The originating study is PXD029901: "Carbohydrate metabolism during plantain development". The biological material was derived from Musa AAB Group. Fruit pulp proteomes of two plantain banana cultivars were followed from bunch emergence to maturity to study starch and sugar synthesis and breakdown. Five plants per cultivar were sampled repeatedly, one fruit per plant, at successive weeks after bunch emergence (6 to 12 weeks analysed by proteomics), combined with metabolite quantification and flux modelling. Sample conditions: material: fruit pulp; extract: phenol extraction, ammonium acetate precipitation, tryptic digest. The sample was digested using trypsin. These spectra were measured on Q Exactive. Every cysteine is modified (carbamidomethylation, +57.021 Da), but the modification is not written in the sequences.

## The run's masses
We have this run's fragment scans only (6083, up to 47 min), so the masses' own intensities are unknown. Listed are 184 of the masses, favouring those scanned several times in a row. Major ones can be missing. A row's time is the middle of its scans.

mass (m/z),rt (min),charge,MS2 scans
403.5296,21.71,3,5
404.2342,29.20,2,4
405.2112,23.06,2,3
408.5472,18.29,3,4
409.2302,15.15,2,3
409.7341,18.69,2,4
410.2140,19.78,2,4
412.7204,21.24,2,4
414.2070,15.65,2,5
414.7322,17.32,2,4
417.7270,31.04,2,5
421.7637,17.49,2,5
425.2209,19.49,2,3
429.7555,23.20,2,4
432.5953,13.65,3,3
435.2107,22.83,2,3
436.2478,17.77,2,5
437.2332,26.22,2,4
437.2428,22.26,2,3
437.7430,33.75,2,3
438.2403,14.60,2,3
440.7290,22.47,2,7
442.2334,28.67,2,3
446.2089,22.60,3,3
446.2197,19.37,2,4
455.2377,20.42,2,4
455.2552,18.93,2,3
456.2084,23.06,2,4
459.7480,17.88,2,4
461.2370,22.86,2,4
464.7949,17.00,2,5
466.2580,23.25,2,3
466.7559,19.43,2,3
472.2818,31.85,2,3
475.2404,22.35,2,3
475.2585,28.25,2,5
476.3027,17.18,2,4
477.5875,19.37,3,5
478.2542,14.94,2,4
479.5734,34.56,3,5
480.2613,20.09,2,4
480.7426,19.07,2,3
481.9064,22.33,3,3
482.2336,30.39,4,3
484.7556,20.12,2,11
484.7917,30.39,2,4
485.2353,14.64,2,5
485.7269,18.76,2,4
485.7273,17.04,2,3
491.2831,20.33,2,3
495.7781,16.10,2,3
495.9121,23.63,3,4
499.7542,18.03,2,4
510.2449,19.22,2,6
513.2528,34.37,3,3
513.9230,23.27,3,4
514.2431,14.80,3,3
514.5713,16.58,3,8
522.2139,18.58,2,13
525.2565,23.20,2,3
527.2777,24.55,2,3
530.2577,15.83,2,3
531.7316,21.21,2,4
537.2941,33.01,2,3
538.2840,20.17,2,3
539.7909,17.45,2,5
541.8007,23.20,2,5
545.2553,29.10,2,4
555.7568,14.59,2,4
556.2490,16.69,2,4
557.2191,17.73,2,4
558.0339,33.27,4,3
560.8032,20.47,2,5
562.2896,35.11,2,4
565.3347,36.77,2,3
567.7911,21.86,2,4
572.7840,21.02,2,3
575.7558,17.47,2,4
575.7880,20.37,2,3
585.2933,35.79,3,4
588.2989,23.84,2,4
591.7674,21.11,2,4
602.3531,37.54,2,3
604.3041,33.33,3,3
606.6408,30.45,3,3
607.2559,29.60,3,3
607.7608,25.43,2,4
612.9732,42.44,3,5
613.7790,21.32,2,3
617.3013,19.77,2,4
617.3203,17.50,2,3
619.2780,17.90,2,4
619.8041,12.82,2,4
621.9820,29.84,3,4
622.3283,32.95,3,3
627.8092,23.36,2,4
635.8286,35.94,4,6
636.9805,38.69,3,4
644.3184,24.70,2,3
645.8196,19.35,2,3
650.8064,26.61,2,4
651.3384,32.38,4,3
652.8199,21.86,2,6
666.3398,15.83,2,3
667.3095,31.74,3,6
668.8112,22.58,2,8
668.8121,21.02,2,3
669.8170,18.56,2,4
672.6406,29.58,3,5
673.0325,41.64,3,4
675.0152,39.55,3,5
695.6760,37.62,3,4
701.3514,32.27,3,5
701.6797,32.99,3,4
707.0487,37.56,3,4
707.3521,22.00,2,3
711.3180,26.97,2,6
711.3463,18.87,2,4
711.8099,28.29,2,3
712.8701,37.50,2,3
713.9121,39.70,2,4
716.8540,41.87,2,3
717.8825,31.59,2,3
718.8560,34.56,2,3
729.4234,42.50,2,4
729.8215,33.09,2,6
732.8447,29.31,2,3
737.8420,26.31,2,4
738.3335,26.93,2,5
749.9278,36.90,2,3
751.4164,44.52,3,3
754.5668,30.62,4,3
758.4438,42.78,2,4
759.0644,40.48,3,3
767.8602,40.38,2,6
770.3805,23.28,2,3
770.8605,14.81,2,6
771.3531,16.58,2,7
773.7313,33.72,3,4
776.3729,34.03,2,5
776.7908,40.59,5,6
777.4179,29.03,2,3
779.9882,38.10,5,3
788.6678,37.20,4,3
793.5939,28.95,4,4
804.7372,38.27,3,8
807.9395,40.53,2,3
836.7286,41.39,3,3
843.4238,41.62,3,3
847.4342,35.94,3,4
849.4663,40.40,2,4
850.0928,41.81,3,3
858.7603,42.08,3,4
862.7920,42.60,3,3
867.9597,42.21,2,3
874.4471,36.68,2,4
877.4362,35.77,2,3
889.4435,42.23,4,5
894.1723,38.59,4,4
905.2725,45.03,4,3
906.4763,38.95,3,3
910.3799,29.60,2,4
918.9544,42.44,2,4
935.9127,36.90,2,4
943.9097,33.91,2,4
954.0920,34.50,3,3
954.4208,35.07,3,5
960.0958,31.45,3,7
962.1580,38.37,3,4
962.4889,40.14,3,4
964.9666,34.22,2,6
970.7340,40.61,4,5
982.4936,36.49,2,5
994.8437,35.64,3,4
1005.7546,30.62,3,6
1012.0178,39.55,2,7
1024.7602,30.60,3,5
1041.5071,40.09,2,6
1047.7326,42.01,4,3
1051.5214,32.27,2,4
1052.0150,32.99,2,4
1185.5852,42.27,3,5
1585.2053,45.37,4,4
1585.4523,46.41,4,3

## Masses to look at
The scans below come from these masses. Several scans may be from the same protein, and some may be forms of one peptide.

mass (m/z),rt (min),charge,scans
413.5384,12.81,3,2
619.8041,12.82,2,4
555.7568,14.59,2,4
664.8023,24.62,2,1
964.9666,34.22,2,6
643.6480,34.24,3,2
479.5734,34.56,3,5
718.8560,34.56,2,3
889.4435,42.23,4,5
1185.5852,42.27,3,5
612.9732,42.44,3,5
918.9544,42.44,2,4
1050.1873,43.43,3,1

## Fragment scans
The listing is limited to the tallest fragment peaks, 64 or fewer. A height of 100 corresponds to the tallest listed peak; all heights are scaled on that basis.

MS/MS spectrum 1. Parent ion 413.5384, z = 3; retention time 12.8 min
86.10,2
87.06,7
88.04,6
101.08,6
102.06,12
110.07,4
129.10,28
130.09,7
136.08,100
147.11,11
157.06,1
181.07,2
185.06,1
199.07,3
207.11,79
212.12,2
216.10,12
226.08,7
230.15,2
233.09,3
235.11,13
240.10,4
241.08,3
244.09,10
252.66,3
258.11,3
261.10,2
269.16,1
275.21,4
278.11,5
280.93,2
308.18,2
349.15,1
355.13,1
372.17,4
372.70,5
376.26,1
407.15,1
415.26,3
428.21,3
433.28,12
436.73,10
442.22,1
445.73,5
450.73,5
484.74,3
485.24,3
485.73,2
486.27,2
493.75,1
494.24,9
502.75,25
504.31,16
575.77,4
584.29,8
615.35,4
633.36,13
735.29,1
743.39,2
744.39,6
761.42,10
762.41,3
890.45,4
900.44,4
Sequence: AYNEQEAGTKK [0.99]
Source protein: chitinase (GSMUA_303820.1, A0A8D7B5Z8, Musa acuminata)
Ion assignments: 147.11 y1 | 275.21 y2 | 376.26 y3 | 433.28 y4 | 504.31 y5 | 252.66 y5^2+ | 633.36 y6 | 761.42 y7 | 890.45 y8 | 445.73 y8^2+ | 502.75 y9^2+ | 584.29 y10^2+ | 235.11 b2 | 349.15 b3 | 735.29 b6 | 130.09 y1-17 | 415.26 y4-18 | 615.35 y6-18 | 308.18 y6-18^2+ | 744.39 y7-17 | 372.70 y7-17^2+ | 436.73 y8-18^2+ | 493.75 y9-18^2+ | 494.24 y9-17^2+ | 575.77 y10-17^2+ | 207.11 a2 | 216.10 internal NE-28 | 226.08 internal NE-18 | 230.15 internal TK | 240.10 internal EQ-18 | 244.09 internal NE | 258.11 internal EQ | 278.11 internal YN | 407.15 internal YNE | 87.06 immonium N | 102.06 immonium E | 136.08 immonium Y

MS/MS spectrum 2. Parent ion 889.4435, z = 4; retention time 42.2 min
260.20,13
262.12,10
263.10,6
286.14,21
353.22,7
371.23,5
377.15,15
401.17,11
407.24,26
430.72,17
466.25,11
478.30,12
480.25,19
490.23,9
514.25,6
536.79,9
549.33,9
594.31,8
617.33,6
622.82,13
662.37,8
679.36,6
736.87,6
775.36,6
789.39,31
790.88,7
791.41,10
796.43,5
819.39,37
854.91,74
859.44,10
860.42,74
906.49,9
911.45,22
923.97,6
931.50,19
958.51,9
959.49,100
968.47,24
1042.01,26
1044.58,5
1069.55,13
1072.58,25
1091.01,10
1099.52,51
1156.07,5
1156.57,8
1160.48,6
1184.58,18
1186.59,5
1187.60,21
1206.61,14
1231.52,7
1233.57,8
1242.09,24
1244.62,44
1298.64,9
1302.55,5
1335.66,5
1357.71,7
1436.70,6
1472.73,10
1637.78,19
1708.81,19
Sequence: YSRPLGDAVLDGIDFNIAGGSTEHYDELAAFLK [0.99]
Source protein: chitinase (GSMUA_303820.1, A0A8D7B5Z8, Musa acuminata)
Ion assignments: 260.20 y2 | 478.30 y4 | 906.49 y8 | 1069.55 y9 | 1206.61 y10 | 1335.66 y11 | 1436.70 y12 | 790.88 y14^2+ | 1637.78 y15 | 819.39 y15^2+ | 1708.81 y16 | 854.91 y16^2+ | 911.45 y17^2+ | 968.47 y18^2+ | 1042.01 y19^2+ | 1099.52 y20^2+ | 1156.07 y21^2+ | 1184.58 y22^2+ | 1242.09 y23^2+ | 1298.64 y24^2+ | 617.33 b5 | 789.39 b7 | 860.42 b8 | 430.72 b8^2+ | 959.49 b9 | 480.25 b9^2+ | 1072.58 b10 | 536.79 b10^2+ | 1187.60 b11 | 594.31 b11^2+ | 1244.62 b12 | 622.82 b12^2+ | 1357.71 b13 | 679.36 b13^2+ | 1472.73 b14 | 736.87 b14^2+ | 923.97 b17^2+ | 1091.01 y20-17^2+ | 1233.57 y23-17^2+ | 931.50 a9 | 1044.58 a10 | 262.12 internal FN | 263.10 internal DF | 286.14 internal LGD | 377.15 internal DFN | 490.23 internal IDFN | 1156.57 y21^2+ isotope

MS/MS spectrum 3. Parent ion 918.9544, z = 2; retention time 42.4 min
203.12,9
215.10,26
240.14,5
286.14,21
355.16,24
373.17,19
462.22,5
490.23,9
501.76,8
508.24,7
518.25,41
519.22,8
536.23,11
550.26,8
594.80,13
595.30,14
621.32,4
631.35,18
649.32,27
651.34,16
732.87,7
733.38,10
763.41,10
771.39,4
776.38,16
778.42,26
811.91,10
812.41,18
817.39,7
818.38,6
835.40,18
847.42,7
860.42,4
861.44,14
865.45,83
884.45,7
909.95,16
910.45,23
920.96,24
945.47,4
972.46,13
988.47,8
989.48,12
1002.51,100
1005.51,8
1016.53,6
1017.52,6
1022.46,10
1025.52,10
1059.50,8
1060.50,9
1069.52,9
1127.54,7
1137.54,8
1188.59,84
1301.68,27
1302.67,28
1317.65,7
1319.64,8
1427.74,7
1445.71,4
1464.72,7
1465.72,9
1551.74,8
Sequence: DVASYLWHSFLGGSAAR [0.99]
Source protein: chitinase (GSMUA_303820.1, A0A8D7B5Z8, Musa acuminata)
Ion assignments: 631.35 y7 | 778.42 y8 | 865.45 y9 | 1002.51 y10 | 501.76 y10^2+ | 1188.59 y11 | 594.80 y11^2+ | 1301.68 y12 | 651.34 y12^2+ | 1464.72 y13 | 732.87 y13^2+ | 1551.74 y14 | 776.38 y14^2+ | 811.91 y15^2+ | 861.44 y16^2+ | 215.10 b2 | 286.14 b3 | 373.17 b4 | 536.23 b5 | 649.32 b6 | 835.40 b7 | 972.46 b8 | 1059.50 b9 | 1319.64 b11 | 355.16 b4-18 | 817.39 b7-18 | 508.24 a5 | 909.95 prec-18^2+ | 910.45 prec-17^2+ | 595.30 y11^2+ isotope | 733.38 y13^2+ isotope | 812.41 y15^2+ isotope | 1060.50 b9 isotope | 1302.67 y12 isotope | 1465.72 y13 isotope

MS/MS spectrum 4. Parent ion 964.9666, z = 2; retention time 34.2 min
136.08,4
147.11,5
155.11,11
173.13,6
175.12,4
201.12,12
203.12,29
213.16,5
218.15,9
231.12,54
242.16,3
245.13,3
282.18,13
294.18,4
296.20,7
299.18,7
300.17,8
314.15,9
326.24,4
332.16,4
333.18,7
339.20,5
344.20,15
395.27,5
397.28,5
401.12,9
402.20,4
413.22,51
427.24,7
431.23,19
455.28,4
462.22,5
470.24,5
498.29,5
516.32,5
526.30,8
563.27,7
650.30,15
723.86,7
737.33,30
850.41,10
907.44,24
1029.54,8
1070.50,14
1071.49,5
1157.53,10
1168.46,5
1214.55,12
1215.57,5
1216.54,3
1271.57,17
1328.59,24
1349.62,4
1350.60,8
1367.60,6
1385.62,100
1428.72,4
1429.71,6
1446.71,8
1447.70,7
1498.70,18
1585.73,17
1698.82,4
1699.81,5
Sequence: VMLSIGGGGSYGLSSTEDAK [0.99]
Source protein: chitinase (GSMUA_303820.1, A0A8D7B5Z8, Musa acuminata)
Ion assignments: 147.11 y1 | 218.15 y2 | 333.18 y3 | 462.22 y4 | 563.27 y5 | 650.30 y6 | 737.33 y7 | 850.41 y8 | 907.44 y9 | 1070.50 y10 | 1157.53 y11 | 1214.55 y12 | 1271.57 y13 | 1328.59 y14 | 1385.62 y15 | 1498.70 y16 | 1585.73 y17 | 1698.82 y18 | 231.12 b2 | 344.20 b3 | 431.23 b4 | 201.12 y2-17 | 1367.60 y15-18 | 413.22 b4-18 | 526.30 b5-18 | 203.12 a2 | 245.13 internal ML | 314.15 internal MLS-18 | 332.16 internal MLS | 136.08 immonium Y | 1699.81 y18 isotope

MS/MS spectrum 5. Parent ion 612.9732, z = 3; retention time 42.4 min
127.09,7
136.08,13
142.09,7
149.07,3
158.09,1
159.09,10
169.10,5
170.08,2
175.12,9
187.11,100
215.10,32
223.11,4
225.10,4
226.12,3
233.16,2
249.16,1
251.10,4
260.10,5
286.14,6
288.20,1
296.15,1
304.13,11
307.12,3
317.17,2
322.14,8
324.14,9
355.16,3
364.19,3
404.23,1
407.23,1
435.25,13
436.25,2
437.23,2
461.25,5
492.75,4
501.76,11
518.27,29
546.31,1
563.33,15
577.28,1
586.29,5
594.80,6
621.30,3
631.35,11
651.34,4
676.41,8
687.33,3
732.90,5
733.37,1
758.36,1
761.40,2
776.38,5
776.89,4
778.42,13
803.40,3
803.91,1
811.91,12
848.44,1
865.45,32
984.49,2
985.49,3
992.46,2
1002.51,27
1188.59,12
The same neutral mass as scan 3, in a different charge state and at about the same time. The peaks in common include that scan's y9, y10, y10^2+, y11, y11^2+, y12^2+, y14^2+ and y15^2+.
Sequence: DVASYLWHSFLGGSAAR [0.99]
Source protein: chitinase (GSMUA_303820.1, A0A8D7B5Z8, Musa acuminata)
Ion assignments: 175.12 y1 | 404.23 y4 | 461.25 y5 | 518.27 y6 | 631.35 y7 | 778.42 y8 | 865.45 y9 | 1002.51 y10 | 501.76 y10^2+ | 1188.59 y11 | 594.80 y11^2+ | 651.34 y12^2+ | 776.38 y14^2+ | 811.91 y15^2+ | 215.10 b2 | 286.14 b3 | 158.09 y1-17 | 761.40 y8-17 | 984.49 y10-18 | 985.49 y10-17 | 492.75 y10-18^2+ | 586.29 y11-17^2+ | 803.40 y15-17^2+ | 355.16 b4-18 | 187.11 a2 | 223.11 internal SY-28 | 225.10 internal HS | 251.10 internal SY | 296.15 internal WH-28 | 304.13 internal ASY-18 | 322.14 internal ASY | 324.14 internal WH | 364.19 internal SYL | 437.23 internal LWH | 136.08 immonium Y

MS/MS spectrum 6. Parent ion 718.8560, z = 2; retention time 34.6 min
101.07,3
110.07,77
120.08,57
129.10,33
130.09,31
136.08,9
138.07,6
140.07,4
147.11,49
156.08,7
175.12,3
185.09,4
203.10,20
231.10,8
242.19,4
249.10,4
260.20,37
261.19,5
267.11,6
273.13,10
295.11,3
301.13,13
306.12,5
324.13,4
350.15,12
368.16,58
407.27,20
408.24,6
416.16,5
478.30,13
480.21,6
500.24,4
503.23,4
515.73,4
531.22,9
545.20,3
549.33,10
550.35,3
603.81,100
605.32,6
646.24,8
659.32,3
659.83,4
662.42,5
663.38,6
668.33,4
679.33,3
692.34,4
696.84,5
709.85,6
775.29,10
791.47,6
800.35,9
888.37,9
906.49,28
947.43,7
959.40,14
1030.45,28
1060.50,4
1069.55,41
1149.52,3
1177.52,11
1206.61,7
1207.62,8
Against scan 2, the neutral mass is about 2118.05 Da lighter. Recurring here: that scan's y2, y4, y8, y9 and y10.
Sequence: TEHYDELAAFLK [0.99]
Source protein: chitinase (GSMUA_303820.1, A0A8D7B5Z8, Musa acuminata)
Ion assignments: 147.11 y1 | 260.20 y2 | 407.27 y3 | 478.30 y4 | 549.33 y5 | 662.42 y6 | 791.47 y7 | 906.49 y8 | 1069.55 y9 | 1206.61 y10 | 603.81 y10^2+ | 668.33 y11^2+ | 231.10 b2 | 368.16 b3 | 531.22 b4 | 646.24 b5 | 775.29 b6 | 888.37 b7 | 959.40 b8 | 480.21 b8^2+ | 1030.45 b9 | 515.73 b9^2+ | 1177.52 b10 | 129.10 y1-18 | 130.09 y1-17 | 242.19 y2-18 | 659.32 y11-18^2+ | 350.15 b3-18 | 203.10 a2 | 1149.52 a10 | 709.85 prec-18^2+ | 249.10 internal EH-18 | 267.11 internal EH | 273.13 internal HY-28 | 301.13 internal HY | 416.16 internal HYD | 110.07 immonium H | 120.08 immonium F | 136.08 immonium Y | 1207.62 y10 isotope

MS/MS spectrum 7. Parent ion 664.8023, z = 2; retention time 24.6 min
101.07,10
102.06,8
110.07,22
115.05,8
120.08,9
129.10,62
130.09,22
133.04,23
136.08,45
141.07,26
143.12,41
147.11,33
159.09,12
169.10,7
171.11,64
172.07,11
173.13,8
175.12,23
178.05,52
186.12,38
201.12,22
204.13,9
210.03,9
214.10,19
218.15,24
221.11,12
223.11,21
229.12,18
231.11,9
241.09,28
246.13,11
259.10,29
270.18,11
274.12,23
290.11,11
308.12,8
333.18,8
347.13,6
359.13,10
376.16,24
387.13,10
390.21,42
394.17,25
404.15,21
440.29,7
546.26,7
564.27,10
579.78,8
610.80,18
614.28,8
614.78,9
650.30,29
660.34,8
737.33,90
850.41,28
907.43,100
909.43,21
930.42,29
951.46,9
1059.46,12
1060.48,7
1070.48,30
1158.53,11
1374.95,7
Relative to scan 4, this peptide measures about 600.33 Da lighter. The peaks in common include that scan's y1, y2, y3, y6, y7, y8 and y9.
Sequence: GGGSYGLSSTEDAK [0.99]
Source protein: chitinase (GSMUA_303820.1, A0A8D7B5Z8, Musa acuminata)
Ion assignments: 147.11 y1 | 218.15 y2 | 333.18 y3 | 650.30 y6 | 737.33 y7 | 850.41 y8 | 907.43 y9 | 115.05 b2 | 172.07 b3 | 259.10 b4 | 129.10 y1-18 | 130.09 y1-17 | 201.12 y2-17 | 241.09 b4-18 | 404.15 b5-18 | 231.11 a4 | 290.11 internal GSY-18 | 308.12 internal GSY | 102.06 immonium E | 136.08 immonium Y

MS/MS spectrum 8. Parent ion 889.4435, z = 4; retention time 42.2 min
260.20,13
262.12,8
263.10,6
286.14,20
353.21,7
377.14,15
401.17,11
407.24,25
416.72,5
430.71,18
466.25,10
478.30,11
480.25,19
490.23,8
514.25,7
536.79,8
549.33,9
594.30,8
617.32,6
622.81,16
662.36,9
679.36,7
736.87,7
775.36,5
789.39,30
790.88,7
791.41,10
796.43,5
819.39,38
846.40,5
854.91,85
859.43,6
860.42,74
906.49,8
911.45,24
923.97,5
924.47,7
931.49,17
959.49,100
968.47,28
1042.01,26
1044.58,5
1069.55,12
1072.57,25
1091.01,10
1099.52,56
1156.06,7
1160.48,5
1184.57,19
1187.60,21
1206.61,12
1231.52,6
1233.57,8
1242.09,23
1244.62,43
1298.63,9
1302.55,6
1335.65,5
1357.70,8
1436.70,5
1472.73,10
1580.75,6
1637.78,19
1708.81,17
Same precursor as scan 2 and at about the same time. The peaks in common include that scan's y17^2+, y18^2+, y19^2+, y20^2+, y21^2+, y22^2+, y23^2+ and y24^2+.
Sequence: YSRPLGDAVLDGIDFNIAGGSTEHYDELAAFLK [0.99]
Source protein: chitinase (GSMUA_303820.1, A0A8D7B5Z8, Musa acuminata)
Ion assignments: 260.20 y2 | 478.30 y4 | 906.49 y8 | 1069.55 y9 | 1206.61 y10 | 1335.65 y11 | 1436.70 y12 | 1580.75 y14 | 790.88 y14^2+ | 1637.78 y15 | 819.39 y15^2+ | 1708.81 y16 | 854.91 y16^2+ | 911.45 y17^2+ | 968.47 y18^2+ | 1042.01 y19^2+ | 1099.52 y20^2+ | 1156.06 y21^2+ | 1184.57 y22^2+ | 1242.09 y23^2+ | 1298.63 y24^2+ | 789.39 b7 | 860.42 b8 | 430.71 b8^2+ | 959.49 b9 | 480.25 b9^2+ | 1072.57 b10 | 536.79 b10^2+ | 1187.60 b11 | 594.30 b11^2+ | 1244.62 b12 | 622.81 b12^2+ | 1357.70 b13 | 679.36 b13^2+ | 1472.73 b14 | 736.87 b14^2+ | 923.97 b17^2+ | 846.40 y16-17^2+ | 1091.01 y20-17^2+ | 1233.57 y23-17^2+ | 931.49 a9 | 1044.58 a10 | 262.12 internal FN | 263.10 internal DF | 286.14 internal LGD | 377.14 internal DFN | 490.23 internal IDFN | 924.47 b17^2+ isotope

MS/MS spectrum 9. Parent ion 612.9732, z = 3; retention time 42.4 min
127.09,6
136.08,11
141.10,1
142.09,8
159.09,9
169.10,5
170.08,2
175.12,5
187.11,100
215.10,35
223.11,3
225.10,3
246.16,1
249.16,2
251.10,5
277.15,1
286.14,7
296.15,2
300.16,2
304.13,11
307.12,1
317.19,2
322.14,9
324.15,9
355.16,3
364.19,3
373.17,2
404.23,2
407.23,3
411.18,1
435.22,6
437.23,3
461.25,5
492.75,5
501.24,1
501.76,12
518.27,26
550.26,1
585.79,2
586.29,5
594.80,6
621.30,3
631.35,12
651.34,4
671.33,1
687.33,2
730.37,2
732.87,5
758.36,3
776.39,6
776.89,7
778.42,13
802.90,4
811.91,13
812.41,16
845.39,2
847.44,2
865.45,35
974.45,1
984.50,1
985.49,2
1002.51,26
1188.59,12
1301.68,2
Same precursor as scan 5 and at about the same time. Recurring here: that scan's y9, y10, y10^2+, y11, y11^2+, y12^2+, y14^2+ and y15^2+.
Sequence: DVASYLWHSFLGGSAAR [0.99]
Source protein: chitinase (GSMUA_303820.1, A0A8D7B5Z8, Musa acuminata)
Ion assignments: 175.12 y1 | 246.16 y2 | 404.23 y4 | 461.25 y5 | 518.27 y6 | 631.35 y7 | 778.42 y8 | 865.45 y9 | 1002.51 y10 | 501.76 y10^2+ | 1188.59 y11 | 594.80 y11^2+ | 1301.68 y12 | 651.34 y12^2+ | 732.87 y13^2+ | 776.39 y14^2+ | 811.91 y15^2+ | 215.10 b2 | 286.14 b3 | 373.17 b4 | 300.16 y3-17 | 501.24 y6-17 | 847.44 y9-18 | 984.50 y10-18 | 492.75 y10-18^2+ | 585.79 y11-18^2+ | 586.29 y11-17^2+ | 802.90 y15-18^2+ | 355.16 b4-18 | 187.11 a2 | 223.11 internal SY-28 | 225.10 internal HS | 251.10 internal SY | 296.15 internal WH-28 | 304.13 internal ASY-18 | 322.14 internal ASY | 324.15 internal WH | 364.19 internal SYL | 411.18 internal WHS | 435.22 internal ASYL | 437.23 internal LWH | 550.26 internal SYLW | 136.08 immonium Y | 776.89 y14^2+ isotope | 812.41 y15^2+ isotope

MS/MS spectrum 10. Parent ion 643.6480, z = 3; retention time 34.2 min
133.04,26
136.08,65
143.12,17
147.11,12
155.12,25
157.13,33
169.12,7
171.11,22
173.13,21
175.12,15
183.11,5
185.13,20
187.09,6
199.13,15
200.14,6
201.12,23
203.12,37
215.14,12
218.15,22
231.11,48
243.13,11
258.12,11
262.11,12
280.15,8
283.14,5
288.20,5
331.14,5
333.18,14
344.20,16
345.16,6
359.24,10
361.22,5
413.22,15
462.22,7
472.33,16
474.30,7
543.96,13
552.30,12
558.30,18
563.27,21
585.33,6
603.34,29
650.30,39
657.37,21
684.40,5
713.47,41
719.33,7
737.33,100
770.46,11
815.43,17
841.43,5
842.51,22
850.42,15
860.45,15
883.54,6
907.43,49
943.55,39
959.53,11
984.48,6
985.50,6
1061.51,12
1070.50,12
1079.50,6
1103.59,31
Same neutral mass as scan 4, at another charge and at about the same time. Recurring here: that scan's y3, y4, y5, y6, y7, y8, y9 and y10.
Sequence: VMLSIGGGGSYGLSSTEDAK [0.99]
Source protein: chitinase (GSMUA_303820.1, A0A8D7B5Z8, Musa acuminata)
Ion assignments: 147.11 y1 | 218.15 y2 | 333.18 y3 | 462.22 y4 | 563.27 y5 | 650.30 y6 | 737.33 y7 | 850.42 y8 | 907.43 y9 | 1070.50 y10 | 231.11 b2 | 344.20 b3 | 1079.50 b12 | 200.14 y2-18 | 201.12 y2-17 | 719.33 y7-18 | 413.22 b4-18 | 841.43 b10-18 | 1061.51 b12-18 | 203.12 a2 | 136.08 immonium Y

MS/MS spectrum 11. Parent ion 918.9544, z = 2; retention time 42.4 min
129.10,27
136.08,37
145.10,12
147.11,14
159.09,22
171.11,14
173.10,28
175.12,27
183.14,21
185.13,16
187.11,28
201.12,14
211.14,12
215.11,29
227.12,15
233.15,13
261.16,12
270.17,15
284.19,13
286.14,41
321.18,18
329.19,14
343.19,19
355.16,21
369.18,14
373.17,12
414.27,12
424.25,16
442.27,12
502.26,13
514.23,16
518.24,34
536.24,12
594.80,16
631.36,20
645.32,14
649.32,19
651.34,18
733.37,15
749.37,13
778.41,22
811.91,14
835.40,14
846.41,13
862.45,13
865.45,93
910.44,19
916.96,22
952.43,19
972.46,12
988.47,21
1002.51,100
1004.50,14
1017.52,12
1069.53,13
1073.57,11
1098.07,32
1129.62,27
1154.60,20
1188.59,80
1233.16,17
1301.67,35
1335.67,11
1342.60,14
Same precursor as scan 3 and at about the same time. Recurring here: that scan's y8, y9, y10, y11, y11^2+, y12, y12^2+ and y15^2+.
Sequence: DVASYLWHSFLGGSAAR [0.99]
Source protein: chitinase (GSMUA_303820.1, A0A8D7B5Z8, Musa acuminata)
Ion assignments: 175.12 y1 | 631.36 y7 | 778.41 y8 | 865.45 y9 | 1002.51 y10 | 1188.59 y11 | 594.80 y11^2+ | 1301.67 y12 | 651.34 y12^2+ | 811.91 y15^2+ | 286.14 b3 | 373.17 b4 | 536.24 b5 | 649.32 b6 | 835.40 b7 | 972.46 b8 | 355.16 b4-18 | 187.11 a2 | 910.44 prec-17^2+ | 261.16 internal FL | 136.08 immonium Y | 159.09 immonium W

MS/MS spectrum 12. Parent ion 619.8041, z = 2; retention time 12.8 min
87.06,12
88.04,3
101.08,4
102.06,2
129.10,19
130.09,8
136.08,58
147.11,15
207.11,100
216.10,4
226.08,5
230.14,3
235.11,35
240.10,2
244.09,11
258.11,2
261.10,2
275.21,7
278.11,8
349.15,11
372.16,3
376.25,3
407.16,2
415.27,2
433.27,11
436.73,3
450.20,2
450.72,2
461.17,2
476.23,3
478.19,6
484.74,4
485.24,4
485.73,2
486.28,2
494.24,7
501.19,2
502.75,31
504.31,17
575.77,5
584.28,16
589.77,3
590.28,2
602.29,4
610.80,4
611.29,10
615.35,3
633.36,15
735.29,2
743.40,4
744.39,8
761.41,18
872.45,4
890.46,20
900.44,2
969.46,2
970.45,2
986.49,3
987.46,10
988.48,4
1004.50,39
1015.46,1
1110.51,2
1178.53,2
The same neutral mass as scan 1, at another charge and at about the same time. The peaks in common include that scan's y2, y3, y5, y6, y7, y8, y9^2+ and y10^2+.
Sequence: AYNEQEAGTKK [0.99]
Source protein: chitinase (GSMUA_303820.1, A0A8D7B5Z8, Musa acuminata)
Ion assignments: 147.11 y1 | 275.21 y2 | 376.25 y3 | 504.31 y5 | 633.36 y6 | 761.41 y7 | 890.46 y8 | 1004.50 y9 | 502.75 y9^2+ | 584.28 y10^2+ | 235.11 b2 | 349.15 b3 | 478.19 b4 | 735.29 b6 | 129.10 y1-18 | 130.09 y1-17 | 415.27 y4-18 | 615.35 y6-18 | 743.40 y7-18 | 744.39 y7-17 | 872.45 y8-18 | 436.73 y8-18^2+ | 986.49 y9-18 | 987.46 y9-17 | 494.24 y9-17^2+ | 575.77 y10-17^2+ | 461.17 b4-17 | 207.11 a2 | 450.20 a4 | 610.80 prec-18^2+ | 611.29 prec-17^2+ | 216.10 internal NE-28 | 226.08 internal NE-18 | 240.10 internal EQ-18 | 244.09 internal NE | 258.11 internal EQ | 278.11 internal YN | 407.16 internal YNE | 501.19 internal NEQE | 87.06 immonium N | 102.06 immonium E | 136.08 immonium Y

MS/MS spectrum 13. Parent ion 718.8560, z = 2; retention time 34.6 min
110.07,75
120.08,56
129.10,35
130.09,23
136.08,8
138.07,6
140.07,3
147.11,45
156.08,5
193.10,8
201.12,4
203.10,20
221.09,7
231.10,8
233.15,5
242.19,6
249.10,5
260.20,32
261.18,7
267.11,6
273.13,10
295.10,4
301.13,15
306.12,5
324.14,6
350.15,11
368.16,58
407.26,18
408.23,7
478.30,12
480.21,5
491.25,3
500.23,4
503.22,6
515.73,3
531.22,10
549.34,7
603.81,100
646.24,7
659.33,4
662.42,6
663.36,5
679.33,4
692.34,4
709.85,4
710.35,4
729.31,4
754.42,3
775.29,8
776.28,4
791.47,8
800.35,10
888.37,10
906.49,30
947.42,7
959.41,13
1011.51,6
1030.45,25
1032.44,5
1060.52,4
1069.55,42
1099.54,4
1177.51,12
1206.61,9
Same precursor as scan 6 and at about the same time. Recurring here: that scan's y4, y5, y6, y7, y8, y9, y10 and y10^2+.
Sequence: TEHYDELAAFLK [0.99]
Source protein: chitinase (GSMUA_303820.1, A0A8D7B5Z8, Musa acuminata)
Ion assignments: 147.11 y1 | 260.20 y2 | 407.26 y3 | 478.30 y4 | 549.34 y5 | 662.42 y6 | 791.47 y7 | 906.49 y8 | 1069.55 y9 | 1206.61 y10 | 603.81 y10^2+ | 231.10 b2 | 368.16 b3 | 531.22 b4 | 646.24 b5 | 775.29 b6 | 888.37 b7 | 959.41 b8 | 480.21 b8^2+ | 1030.45 b9 | 515.73 b9^2+ | 1177.51 b10 | 129.10 y1-18 | 130.09 y1-17 | 242.19 y2-18 | 659.33 y11-18^2+ | 350.15 b3-18 | 203.10 a2 | 503.22 a4 | 709.85 prec-18^2+ | 249.10 internal EH-18 | 267.11 internal EH | 273.13 internal HY-28 | 301.13 internal HY | 110.07 immonium H | 120.08 immonium F | 136.08 immonium Y | 710.35 prec-18^2+ isotope

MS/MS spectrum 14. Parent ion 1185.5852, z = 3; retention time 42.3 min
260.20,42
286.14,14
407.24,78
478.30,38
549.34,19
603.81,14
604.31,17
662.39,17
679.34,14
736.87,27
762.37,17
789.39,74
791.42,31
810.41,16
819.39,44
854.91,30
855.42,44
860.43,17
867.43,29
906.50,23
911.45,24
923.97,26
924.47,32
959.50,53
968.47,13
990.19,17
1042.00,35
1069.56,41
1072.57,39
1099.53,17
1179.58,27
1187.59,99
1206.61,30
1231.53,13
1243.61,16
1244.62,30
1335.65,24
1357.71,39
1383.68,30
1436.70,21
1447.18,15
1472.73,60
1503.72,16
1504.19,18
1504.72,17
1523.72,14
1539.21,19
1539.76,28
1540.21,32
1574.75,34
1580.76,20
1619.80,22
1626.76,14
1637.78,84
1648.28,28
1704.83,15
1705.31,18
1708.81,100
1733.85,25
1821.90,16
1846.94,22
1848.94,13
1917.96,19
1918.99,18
The same neutral mass as scan 2, at another charge and at about the same time. The peaks in common include scan 2's y15, y15^2+, y16, y16^2+, y17^2+, y18^2+, y19^2+ and y20^2+.
Sequence: YSRPLGDAVLDGIDFNIAGGSTEHYDELAAFLK [0.99]
Source protein: chitinase (GSMUA_303820.1, A0A8D7B5Z8, Musa acuminata)
Ion assignments: 260.20 y2 | 478.30 y4 | 549.34 y5 | 906.50 y8 | 1069.56 y9 | 1206.61 y10 | 603.81 y10^2+ | 1335.65 y11 | 1436.70 y12 | 1523.72 y13 | 762.37 y13^2+ | 1580.76 y14 | 1637.78 y15 | 819.39 y15^2+ | 1708.81 y16 | 854.91 y16^2+ | 1821.90 y17 | 911.45 y17^2+ | 968.47 y18^2+ | 1042.00 y19^2+ | 1099.53 y20^2+ | 1383.68 y26^2+ | 789.39 b7 | 860.43 b8 | 959.50 b9 | 1072.57 b10 | 1187.59 b11 | 1244.62 b12 | 1357.71 b13 | 1472.73 b14 | 736.87 b14^2+ | 1619.80 b15 | 810.41 b15^2+ | 1733.85 b16 | 867.43 b16^2+ | 1846.94 b17 | 923.97 b17^2+ | 1917.96 b18 | 1243.61 b24^2+ | 1447.18 b27^2+ | 1503.72 b28^2+ | 1539.21 b29^2+ | 1574.75 b30^2+ | 1648.28 b31^2+ | 1704.83 b32^2+ | 1179.58 prec-18^3+ | 286.14 internal LGD | 604.31 y10^2+ isotope | 855.42 y16^2+ isotope | 924.47 b17^2+ isotope

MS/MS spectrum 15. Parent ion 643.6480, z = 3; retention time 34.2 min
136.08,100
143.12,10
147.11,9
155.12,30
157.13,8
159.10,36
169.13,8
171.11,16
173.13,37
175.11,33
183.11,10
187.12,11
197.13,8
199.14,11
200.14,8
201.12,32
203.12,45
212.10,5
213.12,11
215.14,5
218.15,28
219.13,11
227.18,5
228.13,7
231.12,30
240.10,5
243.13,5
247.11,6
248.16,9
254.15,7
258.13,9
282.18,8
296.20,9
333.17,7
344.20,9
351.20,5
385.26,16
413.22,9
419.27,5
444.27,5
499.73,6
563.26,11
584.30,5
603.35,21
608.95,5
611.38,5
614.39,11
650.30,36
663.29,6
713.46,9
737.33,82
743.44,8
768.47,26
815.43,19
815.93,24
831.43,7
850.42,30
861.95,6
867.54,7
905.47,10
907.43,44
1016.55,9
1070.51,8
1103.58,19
The same precursor as scan 10 and at about the same time. Recurring here: scan 10's y2, y3, y5, y6, y7, y8, y9 and y10.
Sequence: VMLSIGGGGSYGLSSTEDAK [0.99]
Source protein: chitinase (GSMUA_303820.1, A0A8D7B5Z8, Musa acuminata)
Ion assignments: 147.11 y1 | 218.15 y2 | 333.17 y3 | 563.26 y5 | 650.30 y6 | 737.33 y7 | 850.42 y8 | 907.43 y9 | 1070.51 y10 | 231.12 b2 | 344.20 b3 | 200.14 y2-18 | 201.12 y2-17 | 413.22 b4-18 | 203.12 a2 | 143.12 internal IG-28 | 171.11 internal IG | 228.13 internal IGG | 136.08 immonium Y

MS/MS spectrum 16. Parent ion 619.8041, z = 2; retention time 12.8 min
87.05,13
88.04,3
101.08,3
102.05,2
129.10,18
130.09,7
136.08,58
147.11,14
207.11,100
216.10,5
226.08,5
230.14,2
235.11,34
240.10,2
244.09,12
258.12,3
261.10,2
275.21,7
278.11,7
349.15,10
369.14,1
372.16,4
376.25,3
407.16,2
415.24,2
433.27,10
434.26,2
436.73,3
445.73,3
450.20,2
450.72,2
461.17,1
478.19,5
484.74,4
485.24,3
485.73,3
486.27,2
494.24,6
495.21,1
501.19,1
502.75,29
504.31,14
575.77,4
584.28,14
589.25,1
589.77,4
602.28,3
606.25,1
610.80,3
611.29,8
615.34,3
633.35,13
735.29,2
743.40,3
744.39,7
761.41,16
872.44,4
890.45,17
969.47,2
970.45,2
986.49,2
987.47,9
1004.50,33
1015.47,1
The same precursor as scan 12 and at about the same time. Shared peaks include scan 12's y3, y5, y6, y7, y8, y9, y9^2+ and y10^2+.
Sequence: AYNEQEAGTKK [0.99]
Source protein: chitinase (GSMUA_303820.1, A0A8D7B5Z8, Musa acuminata)
Ion assignments: 147.11 y1 | 275.21 y2 | 376.25 y3 | 504.31 y5 | 633.35 y6 | 761.41 y7 | 890.45 y8 | 445.73 y8^2+ | 1004.50 y9 | 502.75 y9^2+ | 584.28 y10^2+ | 235.11 b2 | 349.15 b3 | 478.19 b4 | 606.25 b5 | 735.29 b6 | 129.10 y1-18 | 130.09 y1-17 | 615.34 y6-18 | 743.40 y7-18 | 744.39 y7-17 | 872.44 y8-18 | 436.73 y8-18^2+ | 986.49 y9-18 | 987.47 y9-17 | 494.24 y9-17^2+ | 575.77 y10-17^2+ | 461.17 b4-17 | 207.11 a2 | 450.20 a4 | 610.80 prec-18^2+ | 611.29 prec-17^2+ | 216.10 internal NE-28 | 226.08 internal NE-18 | 244.09 internal NE | 278.11 internal YN | 407.16 internal YNE | 501.19 internal NEQE | 87.05 immonium N | 102.05 immonium E | 136.08 immonium Y

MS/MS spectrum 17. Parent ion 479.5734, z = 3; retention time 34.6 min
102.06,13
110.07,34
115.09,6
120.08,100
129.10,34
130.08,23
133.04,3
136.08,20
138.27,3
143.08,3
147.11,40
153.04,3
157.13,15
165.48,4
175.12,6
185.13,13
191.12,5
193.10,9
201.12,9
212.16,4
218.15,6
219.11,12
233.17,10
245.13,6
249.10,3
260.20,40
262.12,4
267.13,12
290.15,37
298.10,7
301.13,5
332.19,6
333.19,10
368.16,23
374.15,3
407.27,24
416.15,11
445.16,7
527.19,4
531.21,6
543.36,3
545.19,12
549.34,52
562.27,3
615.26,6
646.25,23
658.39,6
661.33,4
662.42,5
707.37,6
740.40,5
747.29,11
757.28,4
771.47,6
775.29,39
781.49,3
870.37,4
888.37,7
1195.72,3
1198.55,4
The same neutral mass as scan 6, in a different charge state and at about the same time. Shared peaks include that scan's b5, b6, b7, y1, y2, y3, y5 and y6.
Sequence: TEHYDELAAFLK [0.99]
Source protein: chitinase (GSMUA_303820.1, A0A8D7B5Z8, Musa acuminata)
Ion assignments: 147.11 y1 | 260.20 y2 | 407.27 y3 | 549.34 y5 | 662.42 y6 | 368.16 b3 | 531.21 b4 | 646.25 b5 | 775.29 b6 | 888.37 b7 | 129.10 y1-18 | 757.28 b6-18 | 870.37 b7-18 | 747.29 a6 | 115.09 internal AA-28 | 143.08 internal AA | 157.13 internal LA-28 | 185.13 internal LA | 191.12 internal AF-28 | 219.11 internal AF | 290.15 internal AAF | 416.15 internal HYD | 102.06 immonium E | 110.07 immonium H | 120.08 immonium F | 136.08 immonium Y

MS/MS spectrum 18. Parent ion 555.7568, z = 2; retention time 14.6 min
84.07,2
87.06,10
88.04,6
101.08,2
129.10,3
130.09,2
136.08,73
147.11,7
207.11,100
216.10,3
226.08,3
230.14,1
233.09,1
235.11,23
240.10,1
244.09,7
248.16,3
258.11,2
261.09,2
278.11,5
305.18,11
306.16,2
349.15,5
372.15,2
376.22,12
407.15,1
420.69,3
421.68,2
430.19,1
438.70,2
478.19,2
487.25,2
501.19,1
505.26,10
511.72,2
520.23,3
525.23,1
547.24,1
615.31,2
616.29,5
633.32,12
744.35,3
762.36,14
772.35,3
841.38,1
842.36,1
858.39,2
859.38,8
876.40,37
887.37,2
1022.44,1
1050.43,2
Compared with scan 1, this peptide measures about 128.09 Da lighter. The peaks in common include scan 1's b2 and b3. Moved by the same mass: scan 1's y3 to 248.16 (y2 here), y4 to 305.18 (y3 here), y5 to 376.22 (y4 here), y6 to 505.26 (y5 here), y7 to 633.32 (y6 here).
Sequence: AYNEQEAGTK [0.99]
Source protein: chitinase (GSMUA_303820.1, A0A8D7B5Z8, Musa acuminata)
Ion assignments: 248.16 y2 | 305.18 y3 | 376.22 y4 | 505.26 y5 | 633.32 y6 | 762.36 y7 | 876.40 y8 | 438.70 y8^2+ | 520.23 y9^2+ | 235.11 b2 | 349.15 b3 | 478.19 b4 | 130.09 y1-17 | 487.25 y5-18 | 615.31 y6-18 | 616.29 y6-17 | 744.35 y7-18 | 858.39 y8-18 | 859.38 y8-17 | 430.19 y8-17^2+ | 1022.44 y9-17 | 511.72 y9-17^2+ | 207.11 a2 | 547.24 prec-17^2+ | 216.10 internal NE-28 | 226.08 internal NE-18 | 240.10 internal EQ-18 | 244.09 internal NE | 258.11 internal EQ | 278.11 internal YN | 372.15 internal NEQ | 407.15 internal YNE | 501.19 internal NEQE | 87.06 immonium N | 136.08 immonium Y

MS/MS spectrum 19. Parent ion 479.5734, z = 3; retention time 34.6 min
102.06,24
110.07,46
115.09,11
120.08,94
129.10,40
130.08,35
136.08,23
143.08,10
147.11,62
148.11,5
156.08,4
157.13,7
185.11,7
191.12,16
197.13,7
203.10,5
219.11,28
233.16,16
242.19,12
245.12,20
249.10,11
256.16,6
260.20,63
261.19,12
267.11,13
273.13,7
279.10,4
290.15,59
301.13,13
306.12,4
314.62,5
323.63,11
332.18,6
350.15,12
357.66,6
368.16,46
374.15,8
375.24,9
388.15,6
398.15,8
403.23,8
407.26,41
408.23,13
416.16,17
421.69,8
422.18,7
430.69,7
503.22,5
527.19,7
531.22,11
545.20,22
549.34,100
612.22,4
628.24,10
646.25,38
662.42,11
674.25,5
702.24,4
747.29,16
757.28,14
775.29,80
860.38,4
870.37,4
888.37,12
The same precursor as scan 17 and at about the same time. The peaks in common include scan 17's b5, b6, b7, y1, y2, y3, y5 and y6.
Sequence: TEHYDELAAFLK [0.99]
Source protein: chitinase (GSMUA_303820.1, A0A8D7B5Z8, Musa acuminata)
Ion assignments: 147.11 y1 | 260.20 y2 | 407.26 y3 | 549.34 y5 | 662.42 y6 | 368.16 b3 | 531.22 b4 | 646.25 b5 | 323.63 b5^2+ | 775.29 b6 | 388.15 b6^2+ | 888.37 b7 | 129.10 y1-18 | 242.19 y2-18 | 350.15 b3-18 | 628.24 b5-18 | 314.62 b5-18^2+ | 757.28 b6-18 | 203.10 a2 | 503.22 a4 | 747.29 a6 | 860.38 a7 | 115.09 internal AA-28 | 143.08 internal AA | 191.12 internal AF-28 | 219.11 internal AF | 249.10 internal EH-18 | 256.16 internal LAA | 267.11 internal EH | 273.13 internal HY-28 | 279.10 internal YD | 290.15 internal AAF | 301.13 internal HY | 403.23 internal LAAF | 416.16 internal HYD | 545.20 internal EHYD | 102.06 immonium E | 110.07 immonium H | 120.08 immonium F | 136.08 immonium Y

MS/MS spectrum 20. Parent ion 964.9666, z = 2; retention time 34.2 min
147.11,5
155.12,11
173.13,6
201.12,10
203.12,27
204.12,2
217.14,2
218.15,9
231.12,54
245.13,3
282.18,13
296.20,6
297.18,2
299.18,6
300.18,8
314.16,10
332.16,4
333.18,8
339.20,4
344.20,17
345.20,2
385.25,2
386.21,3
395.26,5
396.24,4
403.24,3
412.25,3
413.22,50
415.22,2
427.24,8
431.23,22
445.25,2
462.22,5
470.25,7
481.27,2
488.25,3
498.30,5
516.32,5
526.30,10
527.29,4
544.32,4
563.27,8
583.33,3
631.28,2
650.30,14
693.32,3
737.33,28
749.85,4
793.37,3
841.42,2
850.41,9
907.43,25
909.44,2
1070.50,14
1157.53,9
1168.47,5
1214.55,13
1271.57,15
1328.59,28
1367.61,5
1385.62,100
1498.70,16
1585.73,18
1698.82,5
The same precursor as scan 4 and at about the same time. Recurring here: scan 4's y11, y12, y13, y14, y15, y16, y17 and y18.
Sequence: VMLSIGGGGSYGLSSTEDAK [0.99]
Source protein: chitinase (GSMUA_303820.1, A0A8D7B5Z8, Musa acuminata)
Ion assignments: 147.11 y1 | 218.15 y2 | 333.18 y3 | 462.22 y4 | 563.27 y5 | 650.30 y6 | 737.33 y7 | 850.41 y8 | 907.43 y9 | 1070.50 y10 | 1157.53 y11 | 1214.55 y12 | 1271.57 y13 | 1328.59 y14 | 1385.62 y15 | 693.32 y15^2+ | 1498.70 y16 | 749.85 y16^2+ | 1585.73 y17 | 793.37 y17^2+ | 1698.82 y18 | 231.12 b2 | 344.20 b3 | 431.23 b4 | 544.32 b5 | 201.12 y2-17 | 1367.61 y15-18 | 413.22 b4-18 | 526.30 b5-18 | 583.33 b6-18 | 841.42 b10-18 | 203.12 a2 | 403.24 a4 | 516.32 a5 | 217.14 internal ML-28 | 245.13 internal ML | 332.16 internal MLS | 445.25 internal MLSI

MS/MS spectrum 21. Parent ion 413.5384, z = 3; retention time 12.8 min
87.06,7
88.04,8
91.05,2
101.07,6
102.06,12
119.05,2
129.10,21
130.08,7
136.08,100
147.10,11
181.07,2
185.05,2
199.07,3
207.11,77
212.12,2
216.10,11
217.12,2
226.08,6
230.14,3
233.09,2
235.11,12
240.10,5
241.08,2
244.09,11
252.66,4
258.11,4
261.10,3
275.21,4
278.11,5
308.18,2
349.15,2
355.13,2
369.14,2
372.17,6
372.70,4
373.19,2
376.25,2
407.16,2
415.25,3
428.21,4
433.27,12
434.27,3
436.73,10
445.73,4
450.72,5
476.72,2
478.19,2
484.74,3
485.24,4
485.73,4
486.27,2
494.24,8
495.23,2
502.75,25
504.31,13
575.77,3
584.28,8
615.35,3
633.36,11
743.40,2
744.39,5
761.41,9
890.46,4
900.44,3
Same precursor as scan 1 and at about the same time. The peaks in common include that scan's y5, y5^2+, y6, y7, y8, y8^2+, y9^2+ and y10^2+.
Sequence: AYNEQEAGTKK [0.99]
Source protein: chitinase (GSMUA_303820.1, A0A8D7B5Z8, Musa acuminata)
Ion assignments: 275.21 y2 | 433.27 y4 | 504.31 y5 | 252.66 y5^2+ | 633.36 y6 | 761.41 y7 | 890.46 y8 | 445.73 y8^2+ | 502.75 y9^2+ | 584.28 y10^2+ | 235.11 b2 | 349.15 b3 | 478.19 b4 | 130.08 y1-17 | 615.35 y6-18 | 308.18 y6-18^2+ | 743.40 y7-18 | 744.39 y7-17 | 372.70 y7-17^2+ | 436.73 y8-18^2+ | 494.24 y9-17^2+ | 575.77 y10-17^2+ | 207.11 a2 | 216.10 internal NE-28 | 226.08 internal NE-18 | 244.09 internal NE | 278.11 internal YN | 87.06 immonium N | 102.06 immonium E | 136.08 immonium Y

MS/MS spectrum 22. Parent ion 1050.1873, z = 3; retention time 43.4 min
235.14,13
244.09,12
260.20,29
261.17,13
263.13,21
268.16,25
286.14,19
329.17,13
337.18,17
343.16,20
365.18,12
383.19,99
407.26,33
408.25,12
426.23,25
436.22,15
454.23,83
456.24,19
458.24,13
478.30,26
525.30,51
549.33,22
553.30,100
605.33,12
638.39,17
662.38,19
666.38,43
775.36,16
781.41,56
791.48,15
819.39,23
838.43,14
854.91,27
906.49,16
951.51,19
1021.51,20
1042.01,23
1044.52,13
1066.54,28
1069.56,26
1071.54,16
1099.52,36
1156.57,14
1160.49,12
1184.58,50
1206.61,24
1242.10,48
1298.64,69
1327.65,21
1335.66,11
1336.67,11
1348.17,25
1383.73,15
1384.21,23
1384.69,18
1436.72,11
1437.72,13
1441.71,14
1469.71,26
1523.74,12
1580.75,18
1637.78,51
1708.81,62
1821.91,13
Against scan 14, the neutral mass is about 406.19 Da lighter. Recurring here: scan 14's y14, y15, y15^2+, y16, y16^2+, y17, y19^2+ and y20^2+. Moved by the same mass: scan 14's b7 to 383.19 (b4 here), b8 to 454.23 (b5 here), b9 to 553.30 (b6 here), b10 to 666.38 (b7 here), b11 to 781.41 (b8 here).
Sequence: PLGDAVLDGIDFNIAGGSTEHYDELAAFLK [0.99]
Source protein: chitinase (GSMUA_303820.1, A0A8D7B5Z8, Musa acuminata)
Ion assignments: 260.20 y2 | 407.26 y3 | 478.30 y4 | 906.49 y8 | 1069.56 y9 | 1206.61 y10 | 1335.66 y11 | 1436.72 y12 | 1523.74 y13 | 1580.75 y14 | 1637.78 y15 | 819.39 y15^2+ | 1708.81 y16 | 854.91 y16^2+ | 1821.91 y17 | 1042.01 y19^2+ | 1099.52 y20^2+ | 1184.58 y22^2+ | 1242.10 y23^2+ | 1298.64 y24^2+ | 1348.17 y25^2+ | 1469.71 y28^2+ | 268.16 b3 | 383.19 b4 | 454.23 b5 | 553.30 b6 | 666.38 b7 | 781.41 b8 | 838.43 b9 | 951.51 b10 | 1066.54 b11 | 1327.65 b13 | 365.18 b4-18 | 436.22 b5-18 | 426.23 a5 | 525.30 a6 | 1044.52 prec-17^3+ | 244.09 internal GDA | 286.14 internal LGD | 343.16 internal GDAV | 1336.67 y11 isotope | 1437.72 y12 isotope

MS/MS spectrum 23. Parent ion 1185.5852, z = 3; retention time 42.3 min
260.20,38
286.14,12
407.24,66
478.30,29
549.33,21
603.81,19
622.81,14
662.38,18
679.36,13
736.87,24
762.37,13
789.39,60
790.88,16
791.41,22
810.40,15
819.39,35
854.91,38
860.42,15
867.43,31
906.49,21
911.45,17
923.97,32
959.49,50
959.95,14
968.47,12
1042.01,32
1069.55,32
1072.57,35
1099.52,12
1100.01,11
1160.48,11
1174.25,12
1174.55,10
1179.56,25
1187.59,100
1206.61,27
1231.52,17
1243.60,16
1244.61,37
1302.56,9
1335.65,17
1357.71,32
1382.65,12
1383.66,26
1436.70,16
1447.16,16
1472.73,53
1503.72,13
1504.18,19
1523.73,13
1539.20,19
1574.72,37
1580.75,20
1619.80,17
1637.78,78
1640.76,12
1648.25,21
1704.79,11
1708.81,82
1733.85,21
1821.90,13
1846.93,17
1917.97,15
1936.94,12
Same precursor as scan 14 and at about the same time. Shared peaks include that scan's y15^2+, y16, y16^2+, y17, y17^2+, y18^2+, y19^2+ and y20^2+.
Sequence: YSRPLGDAVLDGIDFNIAGGSTEHYDELAAFLK [0.99]
Source protein: chitinase (GSMUA_303820.1, A0A8D7B5Z8, Musa acuminata)
Ion assignments: 260.20 y2 | 478.30 y4 | 549.33 y5 | 906.49 y8 | 1069.55 y9 | 1206.61 y10 | 603.81 y10^2+ | 1335.65 y11 | 1436.70 y12 | 1523.73 y13 | 762.37 y13^2+ | 1580.75 y14 | 790.88 y14^2+ | 1637.78 y15 | 819.39 y15^2+ | 1708.81 y16 | 854.91 y16^2+ | 1821.90 y17 | 911.45 y17^2+ | 968.47 y18^2+ | 1042.01 y19^2+ | 1099.52 y20^2+ | 789.39 b7 | 860.42 b8 | 959.49 b9 | 1072.57 b10 | 1244.61 b12 | 622.81 b12^2+ | 1357.71 b13 | 679.36 b13^2+ | 1472.73 b14 | 736.87 b14^2+ | 1619.80 b15 | 810.40 b15^2+ | 1733.85 b16 | 867.43 b16^2+ | 1846.93 b17 | 923.97 b17^2+ | 1917.97 b18 | 1243.60 b24^2+ | 1382.65 b26^2+ | 1447.16 b27^2+ | 1503.72 b28^2+ | 959.95 y18-17^2+ | 286.14 internal LGD

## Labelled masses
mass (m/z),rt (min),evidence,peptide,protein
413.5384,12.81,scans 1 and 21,AYNEQEAGTKK,chitinase (A0A8D7B5Z8)
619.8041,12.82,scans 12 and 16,AYNEQEAGTKK,chitinase (A0A8D7B5Z8)
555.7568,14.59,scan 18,AYNEQEAGTK,chitinase (A0A8D7B5Z8)
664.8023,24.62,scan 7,GGGSYGLSSTEDAK,chitinase (A0A8D7B5Z8)
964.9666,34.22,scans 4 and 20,VMLSIGGGGSYGLSSTEDAK,chitinase (A0A8D7B5Z8)
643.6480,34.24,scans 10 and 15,VMLSIGGGGSYGLSSTEDAK,chitinase (A0A8D7B5Z8)
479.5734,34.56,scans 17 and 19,TEHYDELAAFLK,chitinase (A0A8D7B5Z8)
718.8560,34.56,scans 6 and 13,TEHYDELAAFLK,chitinase (A0A8D7B5Z8)
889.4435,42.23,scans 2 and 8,YSRPLGDAVLDGIDFNIAGGSTEHYDELAAFLK,chitinase (A0A8D7B5Z8)
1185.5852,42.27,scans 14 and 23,YSRPLGDAVLDGIDFNIAGGSTEHYDELAAFLK,chitinase (A0A8D7B5Z8)
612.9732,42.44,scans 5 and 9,DVASYLWHSFLGGSAAR,chitinase (A0A8D7B5Z8)
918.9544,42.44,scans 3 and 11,DVASYLWHSFLGGSAAR,chitinase (A0A8D7B5Z8)
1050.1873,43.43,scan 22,PLGDAVLDGIDFNIAGGSTEHYDELAAFLK,chitinase (A0A8D7B5Z8)

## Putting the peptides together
- Scans 1, 2, 3, 4, 5, 6, 7, 8, 9, 10, 11, 12, 13, 14, 15, 16, 17, 18, 19, 20, 21, 22 and 23: 8 peptides of chitinase (GSMUA_303820.1, A0A8D7B5Z8, Musa acuminata). These scans cover residues 102-182 of its 305 residues.